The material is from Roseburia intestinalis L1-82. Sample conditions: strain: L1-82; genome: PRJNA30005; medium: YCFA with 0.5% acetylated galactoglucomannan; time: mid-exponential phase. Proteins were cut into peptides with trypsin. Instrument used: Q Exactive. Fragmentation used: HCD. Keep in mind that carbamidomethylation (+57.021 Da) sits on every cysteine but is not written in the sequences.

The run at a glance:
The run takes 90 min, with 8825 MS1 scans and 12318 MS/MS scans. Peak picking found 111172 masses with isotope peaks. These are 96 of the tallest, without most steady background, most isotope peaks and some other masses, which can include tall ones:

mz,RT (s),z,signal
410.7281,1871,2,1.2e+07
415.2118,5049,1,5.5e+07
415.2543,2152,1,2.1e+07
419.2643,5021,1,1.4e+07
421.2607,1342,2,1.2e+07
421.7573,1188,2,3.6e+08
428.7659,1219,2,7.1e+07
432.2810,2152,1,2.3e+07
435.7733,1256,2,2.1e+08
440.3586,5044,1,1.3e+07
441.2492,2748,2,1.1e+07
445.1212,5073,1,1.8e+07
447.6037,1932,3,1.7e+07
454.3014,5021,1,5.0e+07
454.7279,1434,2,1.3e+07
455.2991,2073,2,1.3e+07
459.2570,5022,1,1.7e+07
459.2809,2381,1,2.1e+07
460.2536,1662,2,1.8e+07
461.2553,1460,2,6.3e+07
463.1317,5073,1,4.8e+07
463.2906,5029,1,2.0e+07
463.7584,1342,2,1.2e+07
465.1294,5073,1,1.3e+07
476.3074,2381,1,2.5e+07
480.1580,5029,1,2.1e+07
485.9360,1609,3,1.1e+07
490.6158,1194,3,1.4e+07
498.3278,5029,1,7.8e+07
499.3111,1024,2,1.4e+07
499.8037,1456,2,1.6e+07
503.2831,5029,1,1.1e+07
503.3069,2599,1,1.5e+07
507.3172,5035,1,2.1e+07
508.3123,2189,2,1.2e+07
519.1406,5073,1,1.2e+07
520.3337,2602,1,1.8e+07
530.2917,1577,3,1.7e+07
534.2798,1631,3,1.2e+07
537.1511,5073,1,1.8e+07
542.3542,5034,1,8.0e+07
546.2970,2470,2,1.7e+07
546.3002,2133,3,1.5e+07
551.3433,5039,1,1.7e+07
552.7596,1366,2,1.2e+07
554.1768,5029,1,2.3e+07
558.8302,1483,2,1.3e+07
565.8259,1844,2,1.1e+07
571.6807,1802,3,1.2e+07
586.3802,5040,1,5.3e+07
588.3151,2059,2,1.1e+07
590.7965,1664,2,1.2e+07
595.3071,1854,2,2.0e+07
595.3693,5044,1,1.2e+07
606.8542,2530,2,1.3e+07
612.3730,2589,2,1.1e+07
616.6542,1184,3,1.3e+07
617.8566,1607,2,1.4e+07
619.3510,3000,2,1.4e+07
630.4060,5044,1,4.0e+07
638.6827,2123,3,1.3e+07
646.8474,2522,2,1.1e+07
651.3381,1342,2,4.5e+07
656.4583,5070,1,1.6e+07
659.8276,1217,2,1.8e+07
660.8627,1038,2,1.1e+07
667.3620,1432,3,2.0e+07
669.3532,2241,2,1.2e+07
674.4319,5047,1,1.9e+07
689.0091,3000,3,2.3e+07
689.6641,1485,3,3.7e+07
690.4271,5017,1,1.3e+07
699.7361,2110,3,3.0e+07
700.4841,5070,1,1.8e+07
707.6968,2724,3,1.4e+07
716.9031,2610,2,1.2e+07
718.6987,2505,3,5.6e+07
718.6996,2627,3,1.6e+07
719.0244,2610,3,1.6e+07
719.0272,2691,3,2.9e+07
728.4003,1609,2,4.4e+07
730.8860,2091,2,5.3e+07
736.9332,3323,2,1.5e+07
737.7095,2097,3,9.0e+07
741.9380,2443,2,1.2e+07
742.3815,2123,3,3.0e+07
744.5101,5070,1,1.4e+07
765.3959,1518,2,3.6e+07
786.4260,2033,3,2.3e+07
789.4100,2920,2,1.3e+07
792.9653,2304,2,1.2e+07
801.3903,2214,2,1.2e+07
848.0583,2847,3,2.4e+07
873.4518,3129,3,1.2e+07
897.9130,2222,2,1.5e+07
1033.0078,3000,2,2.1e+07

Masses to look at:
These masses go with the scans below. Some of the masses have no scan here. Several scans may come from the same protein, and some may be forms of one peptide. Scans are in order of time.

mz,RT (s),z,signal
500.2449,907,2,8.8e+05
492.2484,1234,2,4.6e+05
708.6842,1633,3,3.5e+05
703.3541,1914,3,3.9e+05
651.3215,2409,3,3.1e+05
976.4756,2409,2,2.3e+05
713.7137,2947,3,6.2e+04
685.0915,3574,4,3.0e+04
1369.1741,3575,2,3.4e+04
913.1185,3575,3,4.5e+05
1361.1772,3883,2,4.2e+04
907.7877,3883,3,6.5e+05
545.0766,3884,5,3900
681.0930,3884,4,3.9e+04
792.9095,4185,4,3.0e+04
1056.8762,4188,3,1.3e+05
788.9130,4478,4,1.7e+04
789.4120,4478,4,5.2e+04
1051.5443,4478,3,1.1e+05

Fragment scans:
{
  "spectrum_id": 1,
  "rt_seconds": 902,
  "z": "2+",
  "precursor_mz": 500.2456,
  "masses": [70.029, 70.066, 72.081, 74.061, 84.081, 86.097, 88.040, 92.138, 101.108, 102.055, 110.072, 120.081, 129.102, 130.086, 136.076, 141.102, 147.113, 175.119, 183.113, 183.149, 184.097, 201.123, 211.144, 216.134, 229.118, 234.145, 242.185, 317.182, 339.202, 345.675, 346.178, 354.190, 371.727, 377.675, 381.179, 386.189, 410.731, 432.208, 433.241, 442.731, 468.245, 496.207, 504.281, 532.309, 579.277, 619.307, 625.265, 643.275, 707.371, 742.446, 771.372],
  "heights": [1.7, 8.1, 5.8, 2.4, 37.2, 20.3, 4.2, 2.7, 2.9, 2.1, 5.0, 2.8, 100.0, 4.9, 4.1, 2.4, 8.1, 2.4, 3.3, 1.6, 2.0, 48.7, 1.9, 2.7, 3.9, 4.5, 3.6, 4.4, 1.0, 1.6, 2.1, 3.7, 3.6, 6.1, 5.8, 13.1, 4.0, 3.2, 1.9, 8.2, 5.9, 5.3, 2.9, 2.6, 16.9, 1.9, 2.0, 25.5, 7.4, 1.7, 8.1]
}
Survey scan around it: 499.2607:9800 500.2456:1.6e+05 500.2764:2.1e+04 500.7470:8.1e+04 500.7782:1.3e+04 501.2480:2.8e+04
Fragment assignments: {"y1+": 147.11, "y2+": 234.15, "y3+": 381.18, "y4+": 496.21, "y5+": 643.28, "y6+": 771.37, "y6++": 386.19, "y7++": 442.73, "b2+": 229.12, "b4+": 504.28, "b5+": 619.31, "y1-H2O+": 129.10, "y1-NH3+": 130.09, "y2-H2O+": 216.13, "y3-CH4SO+": 317.18, "y4-CH4SO+": 432.21, "y5-CH4SO+": 579.28, "y5-H2O+": 625.27, "y6-CH4SO+": 707.37, "y6-CH4SO++": 354.19, "y6-NH3++": 377.68, "y7-CH4SO++": 410.73, "b3-H2O+": 339.20, "a1+": 88.04, "a2+": 201.12, "internal-LK": 242.19, "imm. K-NH3": 84.08, "imm. L/I": 86.10, "imm. K": 101.11, "imm. F": 120.08}
Top hit: DLKFDM(ox)SK
Chance of being right: 0.99
From: Acetyl-CoA acetyltransferase (ROSINTL182_05039, C7G582)
Likely co-fragmented peptide: EGAPLVASQK, charge 2, m/z 500.28; its peaks: y4+ 433.24, b5+ 468.25, y5+ 532.31, y7+ 742.45

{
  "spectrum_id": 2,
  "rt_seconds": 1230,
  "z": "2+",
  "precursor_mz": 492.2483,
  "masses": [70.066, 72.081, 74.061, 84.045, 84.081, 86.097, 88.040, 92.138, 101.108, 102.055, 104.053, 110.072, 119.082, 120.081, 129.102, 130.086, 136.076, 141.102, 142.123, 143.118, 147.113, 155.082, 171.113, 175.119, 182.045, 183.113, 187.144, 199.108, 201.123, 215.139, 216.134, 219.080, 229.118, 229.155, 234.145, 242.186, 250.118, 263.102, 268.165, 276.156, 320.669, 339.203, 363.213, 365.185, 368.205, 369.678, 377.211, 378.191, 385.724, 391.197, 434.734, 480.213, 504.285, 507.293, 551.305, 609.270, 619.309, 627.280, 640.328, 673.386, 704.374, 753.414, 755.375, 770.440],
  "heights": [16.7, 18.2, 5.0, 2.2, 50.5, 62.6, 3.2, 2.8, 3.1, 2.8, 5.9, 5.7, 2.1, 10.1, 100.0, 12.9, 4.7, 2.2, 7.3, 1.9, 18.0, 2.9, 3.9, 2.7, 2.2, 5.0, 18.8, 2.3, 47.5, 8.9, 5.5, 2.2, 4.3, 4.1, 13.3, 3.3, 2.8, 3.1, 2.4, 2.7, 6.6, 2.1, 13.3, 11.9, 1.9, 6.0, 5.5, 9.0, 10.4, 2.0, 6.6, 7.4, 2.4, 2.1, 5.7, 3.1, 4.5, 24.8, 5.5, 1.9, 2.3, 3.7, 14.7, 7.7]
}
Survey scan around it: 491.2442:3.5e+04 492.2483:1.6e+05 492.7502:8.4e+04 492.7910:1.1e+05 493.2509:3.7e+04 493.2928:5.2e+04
Relative to scan 1, this peptide measures about 15.99 Da lighter. Recurring here: scan 1's b2+, b4+, b5+, y1+ and y2+. Shifted by that mass, divided by the ion's charge: scan 1's y3+ to 365.19, y4+ to 480.21, y5+ to 627.28, y6+ to 755.38, y6++ to 378.19.
Fragment assignments: {"y1+": 147.11, "y2+": 234.15, "y3+": 365.19, "y4+": 480.21, "y5+": 627.28, "y6+": 755.38, "y6++": 378.19, "y7++": 434.73, "b2+": 229.12, "b4+": 504.29, "b5+": 619.31, "y1-H2O+": 129.10, "y1-NH3+": 130.09, "y2-H2O+": 216.13, "y5-H2O+": 609.27, "y6-NH3++": 369.68, "b3-H2O+": 339.20, "a1+": 88.04, "a2+": 201.12, "internal-MS": 219.08, "internal-LK": 242.19, "internal-FD": 263.10, "internal-KFD": 391.20, "imm. K-NH3": 84.08, "imm. L/I": 86.10, "imm. K": 101.11, "imm. M": 104.05, "imm. F": 120.08}
Top hit: DLKFDMSK
Chance of being right: 0.99
From: Acetyl-CoA acetyltransferase (ROSINTL182_05039, C7G582)

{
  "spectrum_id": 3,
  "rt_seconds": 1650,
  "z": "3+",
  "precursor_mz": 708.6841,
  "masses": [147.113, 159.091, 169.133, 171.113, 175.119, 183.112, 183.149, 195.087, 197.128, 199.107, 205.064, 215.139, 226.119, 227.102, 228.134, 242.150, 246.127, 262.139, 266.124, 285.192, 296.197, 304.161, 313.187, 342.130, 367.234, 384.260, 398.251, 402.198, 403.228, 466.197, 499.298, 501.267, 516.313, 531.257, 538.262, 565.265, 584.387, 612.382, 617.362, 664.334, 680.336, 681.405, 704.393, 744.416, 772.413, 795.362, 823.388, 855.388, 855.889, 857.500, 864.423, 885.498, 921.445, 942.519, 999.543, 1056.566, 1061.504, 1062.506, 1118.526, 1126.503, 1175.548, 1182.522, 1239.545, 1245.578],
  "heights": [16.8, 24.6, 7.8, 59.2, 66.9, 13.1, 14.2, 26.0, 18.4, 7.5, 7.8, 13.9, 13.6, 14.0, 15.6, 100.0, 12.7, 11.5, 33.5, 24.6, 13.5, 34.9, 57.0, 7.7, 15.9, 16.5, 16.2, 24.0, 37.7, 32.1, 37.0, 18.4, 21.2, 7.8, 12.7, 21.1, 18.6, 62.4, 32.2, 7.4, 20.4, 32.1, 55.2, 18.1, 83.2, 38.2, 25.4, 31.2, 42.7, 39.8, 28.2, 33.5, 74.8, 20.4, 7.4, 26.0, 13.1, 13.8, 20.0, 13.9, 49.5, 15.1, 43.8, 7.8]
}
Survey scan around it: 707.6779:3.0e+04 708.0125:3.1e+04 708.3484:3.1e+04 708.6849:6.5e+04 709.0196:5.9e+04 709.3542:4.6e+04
Fragment assignments: {"y1+": 175.12, "y2+": 304.16, "y3+": 403.23, "y4+": 516.31, "y5+": 617.36, "y6+": 704.39, "y7+": 864.42, "y8+": 921.45, "y11+": 1182.52, "y12+": 1239.55, "b4+": 398.25, "b5+": 499.30, "b6+": 612.38, "b7+": 772.41, "b8+": 885.50, "b9+": 942.52, "b10+": 999.54, "b11+": 1056.57, "y10-CH4SO+": 1061.50, "y11-CH4SO+": 1118.53, "y12-CH4SO+": 1175.55, "y16-NH3++": 855.39, "a6+": 584.39, "a7+": 744.42, "a8+": 857.50, "internal-GL": 171.11, "internal-TL-H2O": 197.13, "internal-GM(ox)": 205.06, "internal-TL": 215.14, "internal-IGG": 228.13, "internal-GLA": 242.15, "y16-NH3++ M+1": 855.89, "y10-CH4SO+ M+1": 1062.51}
Top hit: RGLATLCIGGGM(ox)GCSTIVER
Chance of being right: 0.99
From: Acetyl-CoA acetyltransferase (ROSINTL182_05039, C7G582)

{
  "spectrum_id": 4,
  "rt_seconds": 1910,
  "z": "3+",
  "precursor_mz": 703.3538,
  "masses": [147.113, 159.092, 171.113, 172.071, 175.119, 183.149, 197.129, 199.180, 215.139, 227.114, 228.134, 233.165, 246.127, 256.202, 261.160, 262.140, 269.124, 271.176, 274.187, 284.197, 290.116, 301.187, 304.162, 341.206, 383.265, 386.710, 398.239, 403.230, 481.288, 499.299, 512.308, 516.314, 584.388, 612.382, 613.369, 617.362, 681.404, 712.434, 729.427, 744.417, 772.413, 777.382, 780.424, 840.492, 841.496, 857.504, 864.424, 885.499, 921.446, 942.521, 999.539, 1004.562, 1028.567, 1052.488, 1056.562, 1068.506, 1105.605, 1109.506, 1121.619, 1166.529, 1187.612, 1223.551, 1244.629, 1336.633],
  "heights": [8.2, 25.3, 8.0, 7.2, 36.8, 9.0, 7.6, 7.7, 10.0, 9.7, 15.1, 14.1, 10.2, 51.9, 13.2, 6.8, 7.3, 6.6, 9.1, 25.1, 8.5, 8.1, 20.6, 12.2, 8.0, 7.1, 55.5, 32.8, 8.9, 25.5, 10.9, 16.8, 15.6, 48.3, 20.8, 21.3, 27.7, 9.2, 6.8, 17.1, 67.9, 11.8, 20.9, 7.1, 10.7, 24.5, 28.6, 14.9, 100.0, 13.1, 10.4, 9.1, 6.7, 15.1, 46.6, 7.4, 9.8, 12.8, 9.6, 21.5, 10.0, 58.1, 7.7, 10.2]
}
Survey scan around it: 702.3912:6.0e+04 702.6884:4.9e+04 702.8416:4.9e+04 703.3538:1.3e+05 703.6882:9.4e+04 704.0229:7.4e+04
Compared with scan 3, the neutral mass is about 15.99 Da lighter. The peaks in common include scan 3's b11+, y1+, y2+, y3+, y4+, y5+, y7+ and y8+. Shifted by that mass: scan 3's y11+ to 1166.53, y12+ to 1223.55.
Fragment assignments: {"y1+": 175.12, "y2+": 304.16, "y3+": 403.23, "y4+": 516.31, "y5+": 617.36, "y7+": 864.42, "y8+": 921.45, "y9+": 1052.49, "y10+": 1109.51, "y11+": 1166.53, "y12+": 1223.55, "y13+": 1336.63, "b5+": 499.30, "b6+": 612.38, "b7+": 772.41, "b7++": 386.71, "b8+": 885.50, "b9+": 942.52, "b10+": 999.54, "b11+": 1056.56, "b12+": 1187.61, "b13+": 1244.63, "b5-H2O+": 481.29, "a6+": 584.39, "a7+": 744.42, "a8+": 857.50, "a11+": 1028.57, "internal-GL": 171.11, "internal-GGG": 172.07, "internal-TL-H2O": 197.13, "internal-TL": 215.14, "internal-IGG": 228.13}
Top hit: RGLATLCIGGGMGCSTIVER
Chance of being right: 0.99
From: Acetyl-CoA acetyltransferase (ROSINTL182_05039, C7G582)

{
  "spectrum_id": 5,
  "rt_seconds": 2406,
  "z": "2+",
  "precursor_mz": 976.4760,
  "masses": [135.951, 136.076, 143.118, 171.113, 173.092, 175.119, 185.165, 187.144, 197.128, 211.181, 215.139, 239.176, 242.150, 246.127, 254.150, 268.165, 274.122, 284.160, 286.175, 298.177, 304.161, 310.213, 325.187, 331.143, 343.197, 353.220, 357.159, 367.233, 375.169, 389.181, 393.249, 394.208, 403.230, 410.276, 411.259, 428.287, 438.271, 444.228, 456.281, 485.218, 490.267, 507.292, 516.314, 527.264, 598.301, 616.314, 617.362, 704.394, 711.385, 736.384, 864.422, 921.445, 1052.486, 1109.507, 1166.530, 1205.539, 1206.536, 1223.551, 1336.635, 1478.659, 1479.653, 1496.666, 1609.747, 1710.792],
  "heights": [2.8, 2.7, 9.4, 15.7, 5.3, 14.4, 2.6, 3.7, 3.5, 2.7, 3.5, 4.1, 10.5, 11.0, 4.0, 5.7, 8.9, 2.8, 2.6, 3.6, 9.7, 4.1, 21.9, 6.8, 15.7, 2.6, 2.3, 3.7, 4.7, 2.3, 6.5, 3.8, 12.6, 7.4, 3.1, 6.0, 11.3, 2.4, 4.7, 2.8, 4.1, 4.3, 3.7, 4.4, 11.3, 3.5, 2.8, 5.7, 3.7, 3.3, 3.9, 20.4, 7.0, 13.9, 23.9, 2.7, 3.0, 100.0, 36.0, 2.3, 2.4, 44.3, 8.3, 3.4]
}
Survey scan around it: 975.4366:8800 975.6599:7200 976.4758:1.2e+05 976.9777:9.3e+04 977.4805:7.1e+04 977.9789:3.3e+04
Against scan 4, the neutral mass is about 156.10 Da lighter. Shared peaks include scan 4's y5+, y7+, y8+, y9+, y10+, y11+, y12+ and y13+. Shifted by that mass: scan 4's b5+ to 343.20 (b4+ here), b6+ to 456.28 (b5+ here), b7+ to 616.31 (b6+ here).
Fragment assignments: {"y1+": 175.12, "y2+": 304.16, "y3+": 403.23, "y4+": 516.31, "y5+": 617.36, "y6+": 704.39, "y7+": 864.42, "y8+": 921.45, "y9+": 1052.49, "y10+": 1109.51, "y11+": 1166.53, "y12+": 1223.55, "y13+": 1336.64, "y14+": 1496.67, "y15+": 1609.75, "y16+": 1710.79, "b2+": 171.11, "b3+": 242.15, "b4+": 343.20, "b5+": 456.28, "b6+": 616.31, "y12-H2O+": 1205.54, "y14-H2O+": 1478.66, "b4-H2O+": 325.19, "b5-H2O+": 438.27, "b6-H2O+": 598.30, "b7-H2O+": 711.39, "a2+": 143.12, "a5+": 428.29, "internal-AT": 173.09, "internal-TL-CO": 187.14, "internal-TL-H2O": 197.13, "internal-TL": 215.14, "internal-LC-CO": 246.13, "internal-LAT-H2O": 268.17, "internal-LC": 274.12, "internal-LAT": 286.18, "internal-CIG": 331.14, "internal-TLC-H2O": 357.16, "internal-TLC": 375.17, "internal-LCIG": 444.23, "y12-H2O+ M+1": 1206.54, "y14-H2O+ M+1": 1479.65}
Top hit: GLATLCIGGGMGCSTIVER
Chance of being right: 0.99
From: Acetyl-CoA acetyltransferase (ROSINTL182_05039, C7G582)

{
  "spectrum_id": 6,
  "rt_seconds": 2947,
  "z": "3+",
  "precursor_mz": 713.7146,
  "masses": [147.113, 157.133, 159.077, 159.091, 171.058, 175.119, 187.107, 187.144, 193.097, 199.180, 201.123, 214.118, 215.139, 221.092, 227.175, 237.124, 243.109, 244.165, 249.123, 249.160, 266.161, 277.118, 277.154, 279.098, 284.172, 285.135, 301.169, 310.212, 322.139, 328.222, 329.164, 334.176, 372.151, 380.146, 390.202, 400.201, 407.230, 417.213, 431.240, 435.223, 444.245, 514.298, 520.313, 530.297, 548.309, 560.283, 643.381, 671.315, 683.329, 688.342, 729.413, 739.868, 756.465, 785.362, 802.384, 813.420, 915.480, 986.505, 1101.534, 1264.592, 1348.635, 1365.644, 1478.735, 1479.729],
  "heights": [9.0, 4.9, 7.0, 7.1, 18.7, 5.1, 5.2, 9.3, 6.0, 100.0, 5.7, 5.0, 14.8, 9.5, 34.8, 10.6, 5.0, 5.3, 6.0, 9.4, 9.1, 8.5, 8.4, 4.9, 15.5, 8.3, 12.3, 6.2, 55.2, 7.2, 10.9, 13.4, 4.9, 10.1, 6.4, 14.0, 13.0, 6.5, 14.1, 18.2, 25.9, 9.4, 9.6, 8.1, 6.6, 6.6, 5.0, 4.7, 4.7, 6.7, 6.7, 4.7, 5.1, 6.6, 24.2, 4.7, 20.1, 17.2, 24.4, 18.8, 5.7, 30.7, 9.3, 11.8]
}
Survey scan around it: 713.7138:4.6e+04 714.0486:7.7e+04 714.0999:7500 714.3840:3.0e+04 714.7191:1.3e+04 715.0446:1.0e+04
Fragment assignments: {"y1+": 147.11, "y2+": 284.17, "y3+": 431.24, "y4+": 560.28, "y5+": 688.34, "y6+": 802.38, "y8+": 986.51, "y9+": 1101.53, "y10+": 1264.59, "y11+": 1365.64, "y11++": 683.33, "y12+": 1478.74, "y12++": 739.87, "b2+": 227.18, "b3+": 328.22, "b5+": 548.31, "y2-H2O+": 266.16, "y5-NH3+": 671.32, "y6-NH3+": 785.36, "b3-H2O+": 310.21, "b5-H2O+": 530.30, "b6-H2O+": 643.38, "b7-H2O+": 756.47, "a2+": 199.18, "a5+": 520.31, "internal-TG": 159.08, "internal-LT-CO": 187.14, "internal-GY-CO": 193.10, "internal-LT": 215.14, "internal-GY": 221.09, "internal-NQ": 243.11, "internal-EF-CO": 249.12, "internal-YL-CO": 249.16, "internal-EF": 277.12, "internal-YL": 277.15, "internal-YD": 279.10, "internal-FH": 285.14, "internal-TGY": 322.14, "internal-GYL": 334.18, "internal-NQE": 372.15, "internal-TYD": 380.15, "internal-LTGY": 435.22, "y12+ M+1": 1479.73}
Top hit: LLTGYLLTYDAINQEFHK
Chance of being right: 0.99
From: Adenylyltransferase/sulfurtransferase MoeZ (moeZ, C7G5L8)

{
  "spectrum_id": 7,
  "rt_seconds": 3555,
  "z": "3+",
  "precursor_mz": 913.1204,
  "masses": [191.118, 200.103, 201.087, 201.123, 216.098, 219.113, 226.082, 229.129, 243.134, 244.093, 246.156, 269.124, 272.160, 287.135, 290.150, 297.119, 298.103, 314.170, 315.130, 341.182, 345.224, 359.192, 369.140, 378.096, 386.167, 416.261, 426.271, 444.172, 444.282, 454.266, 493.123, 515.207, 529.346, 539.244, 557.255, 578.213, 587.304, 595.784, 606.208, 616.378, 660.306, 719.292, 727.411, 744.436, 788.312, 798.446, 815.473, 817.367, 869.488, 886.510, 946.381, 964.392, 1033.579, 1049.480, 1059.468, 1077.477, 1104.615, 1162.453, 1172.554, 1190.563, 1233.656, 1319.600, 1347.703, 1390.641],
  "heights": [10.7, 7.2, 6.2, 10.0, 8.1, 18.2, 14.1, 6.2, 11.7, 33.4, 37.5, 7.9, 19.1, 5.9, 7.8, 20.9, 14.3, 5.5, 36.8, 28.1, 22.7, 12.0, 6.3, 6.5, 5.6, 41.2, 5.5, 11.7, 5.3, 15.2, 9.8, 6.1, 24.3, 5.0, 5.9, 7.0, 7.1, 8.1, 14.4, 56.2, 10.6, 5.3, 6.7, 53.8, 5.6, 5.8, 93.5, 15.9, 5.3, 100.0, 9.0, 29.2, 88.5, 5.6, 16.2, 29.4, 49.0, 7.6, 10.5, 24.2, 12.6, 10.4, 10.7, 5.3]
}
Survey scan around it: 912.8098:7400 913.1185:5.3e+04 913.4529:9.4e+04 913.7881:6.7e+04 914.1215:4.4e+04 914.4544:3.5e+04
Fragment assignments: {"y2+": 246.16, "y3+": 345.22, "y4+": 416.26, "y5+": 529.35, "y6+": 616.38, "y7+": 744.44, "y8+": 815.47, "y9+": 886.51, "y10+": 1033.58, "y11+": 1104.62, "y12+": 1233.66, "y13+": 1347.70, "b3+": 272.16, "b4+": 359.19, "b6+": 587.30, "b9+": 964.39, "b10+": 1077.48, "b11+": 1190.56, "b12+": 1319.60, "b13+": 1390.64, "y2-NH3+": 229.13, "y7-NH3+": 727.41, "y8-NH3+": 798.45, "y9-NH3+": 869.49, "b4-H2O+": 341.18, "b5-H2O+": 454.27, "b9-H2O+": 946.38, "b10-H2O+": 1059.47, "b11-H2O+": 1172.55, "a10+": 1049.48, "internal-AF-CO": 191.12, "internal-AQ": 200.10, "internal-EA": 201.09, "internal-LS": 201.12, "internal-QS": 216.10, "internal-AF": 219.11, "internal-NE-H2O": 226.08, "internal-IE": 243.13, "internal-NE": 244.09, "internal-AQS-H2O": 269.12, "internal-AQS": 287.14, "internal-AFA": 290.15, "internal-EAN-H2O": 297.12, "internal-IEA": 314.17, "internal-EAN": 315.13, "internal-DDM(ox)": 378.10, "internal-ANEA": 386.17, "internal-EANE": 444.17, "internal-DDM(ox)D": 493.12}
Top hit: TGLSIDDM(ox)DLIEANEAFAAQSIAVAR
Chance of being right: 0.99
From: Acetyl-CoA acetyltransferase (ROSINTL182_05039, C7G582)

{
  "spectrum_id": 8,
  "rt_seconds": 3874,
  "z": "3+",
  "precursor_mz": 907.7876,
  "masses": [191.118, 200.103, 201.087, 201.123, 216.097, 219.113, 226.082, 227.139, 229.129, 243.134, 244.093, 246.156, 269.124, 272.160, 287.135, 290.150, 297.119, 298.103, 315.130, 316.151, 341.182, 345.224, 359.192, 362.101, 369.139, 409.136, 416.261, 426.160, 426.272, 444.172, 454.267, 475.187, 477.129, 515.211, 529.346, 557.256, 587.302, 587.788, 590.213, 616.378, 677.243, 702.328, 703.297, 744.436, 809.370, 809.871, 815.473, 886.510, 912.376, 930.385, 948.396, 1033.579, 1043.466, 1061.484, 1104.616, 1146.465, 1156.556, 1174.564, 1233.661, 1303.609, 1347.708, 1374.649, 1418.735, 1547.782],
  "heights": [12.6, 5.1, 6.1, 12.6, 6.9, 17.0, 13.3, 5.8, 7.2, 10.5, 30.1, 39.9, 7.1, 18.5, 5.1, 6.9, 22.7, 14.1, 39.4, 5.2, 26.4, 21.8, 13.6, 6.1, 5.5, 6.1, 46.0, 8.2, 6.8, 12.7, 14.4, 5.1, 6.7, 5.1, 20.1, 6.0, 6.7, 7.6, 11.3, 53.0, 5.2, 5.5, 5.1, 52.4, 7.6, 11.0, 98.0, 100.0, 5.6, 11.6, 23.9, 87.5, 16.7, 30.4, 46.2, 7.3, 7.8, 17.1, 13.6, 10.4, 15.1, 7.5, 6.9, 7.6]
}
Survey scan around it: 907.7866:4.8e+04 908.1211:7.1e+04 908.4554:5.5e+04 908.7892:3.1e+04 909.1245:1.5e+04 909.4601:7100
Compared with scan 7, this peptide measures about 16.00 Da lighter. The peaks in common include scan 7's y6+, y7+, y8+, y9+, y10+, y11+, y12+ and y13+. Moved by the same mass: scan 7's b9+ to 948.40, b10+ to 1061.48, b11+ to 1174.56, b12+ to 1303.61, b13+ to 1374.65.
Fragment assignments: {"y2+": 246.16, "y3+": 345.22, "y4+": 416.26, "y5+": 529.35, "y6+": 616.38, "y7+": 744.44, "y8+": 815.47, "y9+": 886.51, "y10+": 1033.58, "y11+": 1104.62, "y12+": 1233.66, "y13+": 1347.71, "y14+": 1418.74, "y15+": 1547.78, "b3+": 272.16, "b4+": 359.19, "b6+": 587.30, "b7+": 702.33, "b9+": 948.40, "b10+": 1061.48, "b11+": 1174.56, "b12+": 1303.61, "b13+": 1374.65, "y2-NH3+": 229.13, "b4-H2O+": 341.18, "b5-H2O+": 454.27, "b9-H2O+": 930.39, "b10-H2O+": 1043.47, "b11-H2O+": 1156.56, "internal-AF-CO": 191.12, "internal-AQ": 200.10, "internal-EA": 201.09, "internal-LS": 201.12, "internal-QS": 216.10, "internal-AF": 219.11, "internal-NE-H2O": 226.08, "internal-IE": 243.13, "internal-NE": 244.09, "internal-AQS-H2O": 269.12, "internal-AQS": 287.14, "internal-AFA": 290.15, "internal-EAN-H2O": 297.12, "internal-EAN": 315.13, "internal-SID": 316.15, "internal-DDM": 362.10, "internal-EANE": 444.17, "internal-IDDM": 475.19, "internal-DDMD": 477.13}
Top hit: TGLSIDDMDLIEANEAFAAQSIAVAR
Chance of being right: 0.99
From: Acetyl-CoA acetyltransferase (ROSINTL182_05039, C7G582)

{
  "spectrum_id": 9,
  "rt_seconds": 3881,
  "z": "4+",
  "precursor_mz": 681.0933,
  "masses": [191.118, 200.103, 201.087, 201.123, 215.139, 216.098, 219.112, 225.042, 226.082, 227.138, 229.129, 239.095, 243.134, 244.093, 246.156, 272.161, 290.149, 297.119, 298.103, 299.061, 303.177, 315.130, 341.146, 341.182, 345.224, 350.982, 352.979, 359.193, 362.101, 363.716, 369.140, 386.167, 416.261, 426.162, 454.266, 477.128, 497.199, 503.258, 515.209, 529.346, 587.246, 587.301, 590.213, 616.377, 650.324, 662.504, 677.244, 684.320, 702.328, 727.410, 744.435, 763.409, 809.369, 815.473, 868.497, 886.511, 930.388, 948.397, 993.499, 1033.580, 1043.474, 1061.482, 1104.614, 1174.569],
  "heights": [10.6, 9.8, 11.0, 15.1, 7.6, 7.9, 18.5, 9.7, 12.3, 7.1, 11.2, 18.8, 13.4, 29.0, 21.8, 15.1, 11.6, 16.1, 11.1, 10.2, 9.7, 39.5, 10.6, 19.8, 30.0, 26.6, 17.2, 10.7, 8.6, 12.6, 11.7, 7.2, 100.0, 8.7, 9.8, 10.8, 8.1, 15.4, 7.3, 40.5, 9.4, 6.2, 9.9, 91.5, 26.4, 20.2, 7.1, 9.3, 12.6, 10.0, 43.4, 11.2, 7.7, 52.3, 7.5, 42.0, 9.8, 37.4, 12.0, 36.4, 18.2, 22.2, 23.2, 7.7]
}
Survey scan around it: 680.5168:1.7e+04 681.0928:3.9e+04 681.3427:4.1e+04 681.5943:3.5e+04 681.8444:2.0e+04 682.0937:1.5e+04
Same neutral mass as scan 8, in a different charge state and at about the same time. The peaks in common include scan 8's y4+, y5+, y6+, y7+, y8+, y9+, y10+ and y11+.
Fragment assignments: {"y2+": 246.16, "y3+": 345.22, "y4+": 416.26, "y5+": 529.35, "y6+": 616.38, "y7+": 744.44, "y8+": 815.47, "y9+": 886.51, "y10+": 1033.58, "y11+": 1104.61, "b3+": 272.16, "b4+": 359.19, "b6+": 587.30, "b7+": 702.33, "b9+": 948.40, "b10+": 1061.48, "b11+": 1174.57, "y2-NH3+": 229.13, "y7-NH3+": 727.41, "y7-H2O++": 363.72, "y9-H2O+": 868.50, "b4-H2O+": 341.18, "b5-H2O+": 454.27, "b7-H2O+": 684.32, "b9-H2O+": 930.39, "b10-H2O+": 1043.47, "internal-AF-CO": 191.12, "internal-AQ": 200.10, "internal-EA": 201.09, "internal-LS": 201.12, "internal-IE-CO": 215.14, "internal-QS": 216.10, "internal-AF": 219.11, "internal-NE-H2O": 226.08, "internal-IE": 243.13, "internal-NE": 244.09, "internal-AFA": 290.15, "internal-EAN-H2O": 297.12, "internal-EAN": 315.13, "internal-DDM": 362.10, "internal-ANEA": 386.17, "internal-DDMD": 477.13}
Top hit: TGLSIDDMDLIEANEAFAAQSIAVAR
Chance of being right: 0.99
From: Acetyl-CoA acetyltransferase (ROSINTL182_05039, C7G582)

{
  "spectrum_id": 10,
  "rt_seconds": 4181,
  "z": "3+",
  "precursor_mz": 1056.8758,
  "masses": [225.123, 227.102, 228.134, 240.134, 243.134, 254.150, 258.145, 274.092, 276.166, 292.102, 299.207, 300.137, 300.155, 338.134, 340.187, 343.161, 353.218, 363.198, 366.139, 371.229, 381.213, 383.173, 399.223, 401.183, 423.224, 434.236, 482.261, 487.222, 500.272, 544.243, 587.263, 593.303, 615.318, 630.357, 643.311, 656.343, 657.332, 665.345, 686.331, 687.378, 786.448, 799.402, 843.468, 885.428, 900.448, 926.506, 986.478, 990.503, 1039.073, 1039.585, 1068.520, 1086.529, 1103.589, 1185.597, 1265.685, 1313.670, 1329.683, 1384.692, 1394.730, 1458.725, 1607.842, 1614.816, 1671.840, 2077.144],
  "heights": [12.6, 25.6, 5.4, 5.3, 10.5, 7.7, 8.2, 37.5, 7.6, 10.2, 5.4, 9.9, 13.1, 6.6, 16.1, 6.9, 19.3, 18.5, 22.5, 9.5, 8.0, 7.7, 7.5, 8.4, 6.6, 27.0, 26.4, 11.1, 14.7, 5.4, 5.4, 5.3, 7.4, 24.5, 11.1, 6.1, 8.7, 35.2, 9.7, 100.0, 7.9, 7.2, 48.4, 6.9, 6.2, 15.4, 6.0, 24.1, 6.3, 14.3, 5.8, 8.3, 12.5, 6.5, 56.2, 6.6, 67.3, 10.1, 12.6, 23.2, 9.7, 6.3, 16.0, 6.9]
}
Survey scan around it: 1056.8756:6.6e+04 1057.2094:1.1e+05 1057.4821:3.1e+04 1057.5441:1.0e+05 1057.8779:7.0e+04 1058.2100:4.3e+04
Fragment assignments: {"y2+": 276.17, "y3+": 363.20, "y4+": 434.24, "y6+": 630.36, "y7+": 687.38, "y8+": 786.45, "y9+": 843.47, "y10+": 990.50, "y11+": 1103.59, "y13+": 1329.68, "y13++": 665.35, "y14+": 1458.73, "y16+": 1614.82, "y17+": 1671.84, "b2+": 243.13, "b3+": 300.16, "b4+": 399.22, "b5+": 500.27, "b8+": 799.40, "b9+": 900.45, "b10+": 1086.53, "b11+": 1185.60, "b14+": 1384.69, "y10-CH4SO+": 926.51, "y11-CH4SO+": 1039.59, "y13-CH4SO+": 1265.69, "y13-H2O++": 656.34, "y14-CH4SO+": 1394.73, "y17-CH4SO+": 1607.84, "b2-H2O+": 225.12, "b4-H2O+": 381.21, "b5-H2O+": 482.26, "b10-H2O+": 1068.52, "a4+": 371.23, "internal-EP": 227.10, "internal-VAG": 228.13, "internal-GVT-H2O": 240.13, "internal-VGP": 254.15, "internal-GVT": 258.15, "internal-PMA": 300.14, "internal-PEI": 340.19, "internal-GGVE": 343.16, "internal-VGPV": 353.22, "internal-TPMA": 401.18, "internal-PEIM(ox)": 487.22, "internal-PEIM(ox)G": 544.24, "internal-PMATW": 587.26, "internal-PEIM(ox)GV": 643.31, "internal-PMATWV": 686.33}
Top hit: ELGVTPMATWVAGALGGVEPEIM(ox)GVGPVASTR
Chance of being right: 0.99
From: Acetyl-CoA acetyltransferase (ROSINTL182_05039, C7G582)

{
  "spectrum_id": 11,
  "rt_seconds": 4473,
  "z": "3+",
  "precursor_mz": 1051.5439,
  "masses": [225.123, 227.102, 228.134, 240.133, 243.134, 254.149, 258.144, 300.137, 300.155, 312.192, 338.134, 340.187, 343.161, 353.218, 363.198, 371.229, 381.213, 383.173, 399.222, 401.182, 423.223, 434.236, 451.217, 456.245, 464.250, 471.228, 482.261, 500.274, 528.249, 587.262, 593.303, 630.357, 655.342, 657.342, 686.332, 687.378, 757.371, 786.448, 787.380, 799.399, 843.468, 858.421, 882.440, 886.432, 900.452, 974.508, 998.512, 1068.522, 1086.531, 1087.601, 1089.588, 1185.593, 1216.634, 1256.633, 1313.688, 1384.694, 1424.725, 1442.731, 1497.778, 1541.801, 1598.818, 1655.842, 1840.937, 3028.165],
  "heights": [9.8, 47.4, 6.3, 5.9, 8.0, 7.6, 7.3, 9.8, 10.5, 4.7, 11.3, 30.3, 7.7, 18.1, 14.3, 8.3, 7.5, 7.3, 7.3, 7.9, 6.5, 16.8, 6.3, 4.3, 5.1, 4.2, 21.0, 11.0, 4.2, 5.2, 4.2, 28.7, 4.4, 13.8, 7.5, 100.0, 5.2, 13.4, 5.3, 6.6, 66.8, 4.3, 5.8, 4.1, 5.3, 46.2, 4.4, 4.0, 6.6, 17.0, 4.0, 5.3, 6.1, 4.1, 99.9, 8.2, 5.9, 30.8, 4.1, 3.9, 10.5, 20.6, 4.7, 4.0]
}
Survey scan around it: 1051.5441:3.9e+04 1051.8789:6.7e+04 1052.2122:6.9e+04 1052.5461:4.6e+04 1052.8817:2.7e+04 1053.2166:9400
Against scan 10, this peptide measures about 16.00 Da lighter. Recurring here: scan 10's b11+, b14+, y3+, y4+, y6+, y7+, y8+ and y9+. Moved by the same mass, divided by the ion's charge: scan 10's y10+ to 974.51, y11+ to 1087.60, y13+ to 1313.69, y13++ to 657.34, y14+ to 1442.73.
Fragment assignments: {"y3+": 363.20, "y4+": 434.24, "y6+": 630.36, "y7+": 687.38, "y8+": 786.45, "y9+": 843.47, "y10+": 974.51, "y11+": 1087.60, "y12+": 1216.63, "y13+": 1313.69, "y13++": 657.34, "y14+": 1442.73, "y15+": 1541.80, "y16+": 1598.82, "y17+": 1655.84, "b2+": 243.13, "b3+": 300.16, "b4+": 399.22, "b5+": 500.27, "b8+": 799.40, "b9+": 900.45, "b10+": 1086.53, "b11+": 1185.59, "b12+": 1256.63, "b14+": 1384.69, "b15+": 1497.78, "y14-H2O+": 1424.73, "b2-H2O+": 225.12, "b4-H2O+": 381.21, "b5-H2O+": 482.26, "b9-H2O+": 882.44, "b10-H2O+": 1068.52, "a4+": 371.23, "internal-EP": 227.10, "internal-VAG": 228.13, "internal-GVT-H2O": 240.13, "internal-VGP": 254.15, "internal-GVT": 258.14, "internal-PMA": 300.14, "internal-PEI": 340.19, "internal-GGVE": 343.16, "internal-VGPV": 353.22, "internal-TPMA": 401.18, "internal-PVAST": 456.25, "internal-PEIM": 471.23, "internal-PEIMG": 528.25, "internal-PMATW": 587.26, "internal-PMATWV": 686.33}
Top hit: ELGVTPMATWVAGALGGVEPEIMGVGPVASTR
Chance of being right: 0.99
From: Acetyl-CoA acetyltransferase (ROSINTL182_05039, C7G582)

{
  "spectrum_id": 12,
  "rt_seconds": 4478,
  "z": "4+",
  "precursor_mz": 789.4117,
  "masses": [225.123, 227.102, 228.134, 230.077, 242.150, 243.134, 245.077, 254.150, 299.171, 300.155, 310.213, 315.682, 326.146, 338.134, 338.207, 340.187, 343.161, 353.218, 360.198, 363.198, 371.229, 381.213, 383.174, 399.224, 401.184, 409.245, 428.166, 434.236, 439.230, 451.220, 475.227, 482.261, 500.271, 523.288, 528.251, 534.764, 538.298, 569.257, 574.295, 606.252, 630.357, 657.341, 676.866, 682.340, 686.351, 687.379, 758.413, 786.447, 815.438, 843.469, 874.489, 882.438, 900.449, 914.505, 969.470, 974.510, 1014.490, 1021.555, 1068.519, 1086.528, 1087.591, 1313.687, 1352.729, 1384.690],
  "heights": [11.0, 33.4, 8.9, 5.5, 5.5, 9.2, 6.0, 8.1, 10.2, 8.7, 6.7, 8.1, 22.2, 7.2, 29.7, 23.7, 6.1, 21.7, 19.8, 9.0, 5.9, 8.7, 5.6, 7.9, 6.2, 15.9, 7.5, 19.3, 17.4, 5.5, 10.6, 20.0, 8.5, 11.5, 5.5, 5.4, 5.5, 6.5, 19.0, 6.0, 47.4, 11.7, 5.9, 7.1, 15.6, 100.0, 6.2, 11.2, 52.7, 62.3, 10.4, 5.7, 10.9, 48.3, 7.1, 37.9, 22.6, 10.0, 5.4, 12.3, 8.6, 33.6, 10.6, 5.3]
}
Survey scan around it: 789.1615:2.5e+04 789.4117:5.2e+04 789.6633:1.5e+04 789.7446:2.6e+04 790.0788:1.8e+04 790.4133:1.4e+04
Fragment assignments: {"y3+": 363.20, "y4+": 434.24, "y6+": 630.36, "y6++": 315.68, "y7+": 687.38, "y8+": 786.45, "y9+": 843.47, "y10+": 974.51, "y11+": 1087.59, "y13+": 1313.69, "y13++": 657.34, "b2+": 243.13, "b3+": 300.16, "b4+": 399.22, "b5+": 500.27, "b9+": 900.45, "b10+": 1086.53, "b14+": 1384.69, "b2-H2O+": 225.12, "b4-H2O+": 381.21, "b5-H2O+": 482.26, "b9-H2O+": 882.44, "b10-H2O+": 1068.52, "a4+": 371.23, "internal-EP": 227.10, "internal-VAG": 228.13, "internal-GAL": 242.15, "internal-VGP": 254.15, "internal-VAGA": 299.17, "internal-PEI": 340.19, "internal-GGVE": 343.16, "internal-VGPV": 353.22, "internal-TPMA": 401.18, "internal-PEIMG": 528.25}
Top hit: ELGVTPMATWVAGALGGVEPEIMGVGPVASTR at M+2
Chance of being right: 0.99
From: Acetyl-CoA acetyltransferase (ROSINTL182_05039, C7G582)

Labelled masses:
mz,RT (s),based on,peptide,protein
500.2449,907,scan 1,DLKFDM(ox)SK,Acetyl-CoA acetyltransferase (C7G582)
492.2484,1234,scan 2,DLKFDMSK,Acetyl-CoA acetyltransferase (C7G582)
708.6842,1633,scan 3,RGLATLCIGGGM(ox)GCSTIVER,Acetyl-CoA acetyltransferase (C7G582)
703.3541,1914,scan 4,RGLATLCIGGGMGCSTIVER,Acetyl-CoA acetyltransferase (C7G582)
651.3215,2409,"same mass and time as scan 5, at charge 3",GLATLCIGGGMGCSTIVER,Acetyl-CoA acetyltransferase (C7G582)
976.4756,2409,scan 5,GLATLCIGGGMGCSTIVER,Acetyl-CoA acetyltransferase (C7G582)
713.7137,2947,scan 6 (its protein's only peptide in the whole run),LLTGYLLTYDAINQEFHK,moeZ (rests on one peptide)
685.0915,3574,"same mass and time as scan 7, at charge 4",TGLSIDDM(ox)DLIEANEAFAAQSIAVAR,Acetyl-CoA acetyltransferase (C7G582)
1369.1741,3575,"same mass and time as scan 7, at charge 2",TGLSIDDM(ox)DLIEANEAFAAQSIAVAR,Acetyl-CoA acetyltransferase (C7G582)
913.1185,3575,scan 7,TGLSIDDM(ox)DLIEANEAFAAQSIAVAR,Acetyl-CoA acetyltransferase (C7G582)
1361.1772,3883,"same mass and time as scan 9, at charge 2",TGLSIDDMDLIEANEAFAAQSIAVAR,Acetyl-CoA acetyltransferase (C7G582)
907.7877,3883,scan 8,TGLSIDDMDLIEANEAFAAQSIAVAR,Acetyl-CoA acetyltransferase (C7G582)
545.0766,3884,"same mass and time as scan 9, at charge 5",TGLSIDDMDLIEANEAFAAQSIAVAR,Acetyl-CoA acetyltransferase (C7G582)
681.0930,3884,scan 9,TGLSIDDMDLIEANEAFAAQSIAVAR,Acetyl-CoA acetyltransferase (C7G582)
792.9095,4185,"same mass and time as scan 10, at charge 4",ELGVTPMATWVAGALGGVEPEIM(ox)GVGPVASTR,Acetyl-CoA acetyltransferase (C7G582)
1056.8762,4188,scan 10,ELGVTPMATWVAGALGGVEPEIM(ox)GVGPVASTR,Acetyl-CoA acetyltransferase (C7G582)
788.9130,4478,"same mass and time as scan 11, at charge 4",ELGVTPMATWVAGALGGVEPEIMGVGPVASTR,Acetyl-CoA acetyltransferase (C7G582)
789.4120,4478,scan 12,ELGVTPMATWVAGALGGVEPEIMGVGPVASTR at M+2,Acetyl-CoA acetyltransferase (C7G582)
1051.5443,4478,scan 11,ELGVTPMATWVAGALGGVEPEIMGVGPVASTR,Acetyl-CoA acetyltransferase (C7G582)

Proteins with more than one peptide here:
- Scans 1, 2, 3, 4, 5, 7, 8, 9, 10, 11 and 12: 5 peptides of Acetyl-CoA acetyltransferase (ROSINTL182_05039, C7G582). These scans cover residues 274-305, 311-344 and 380-399 of its 399 residues.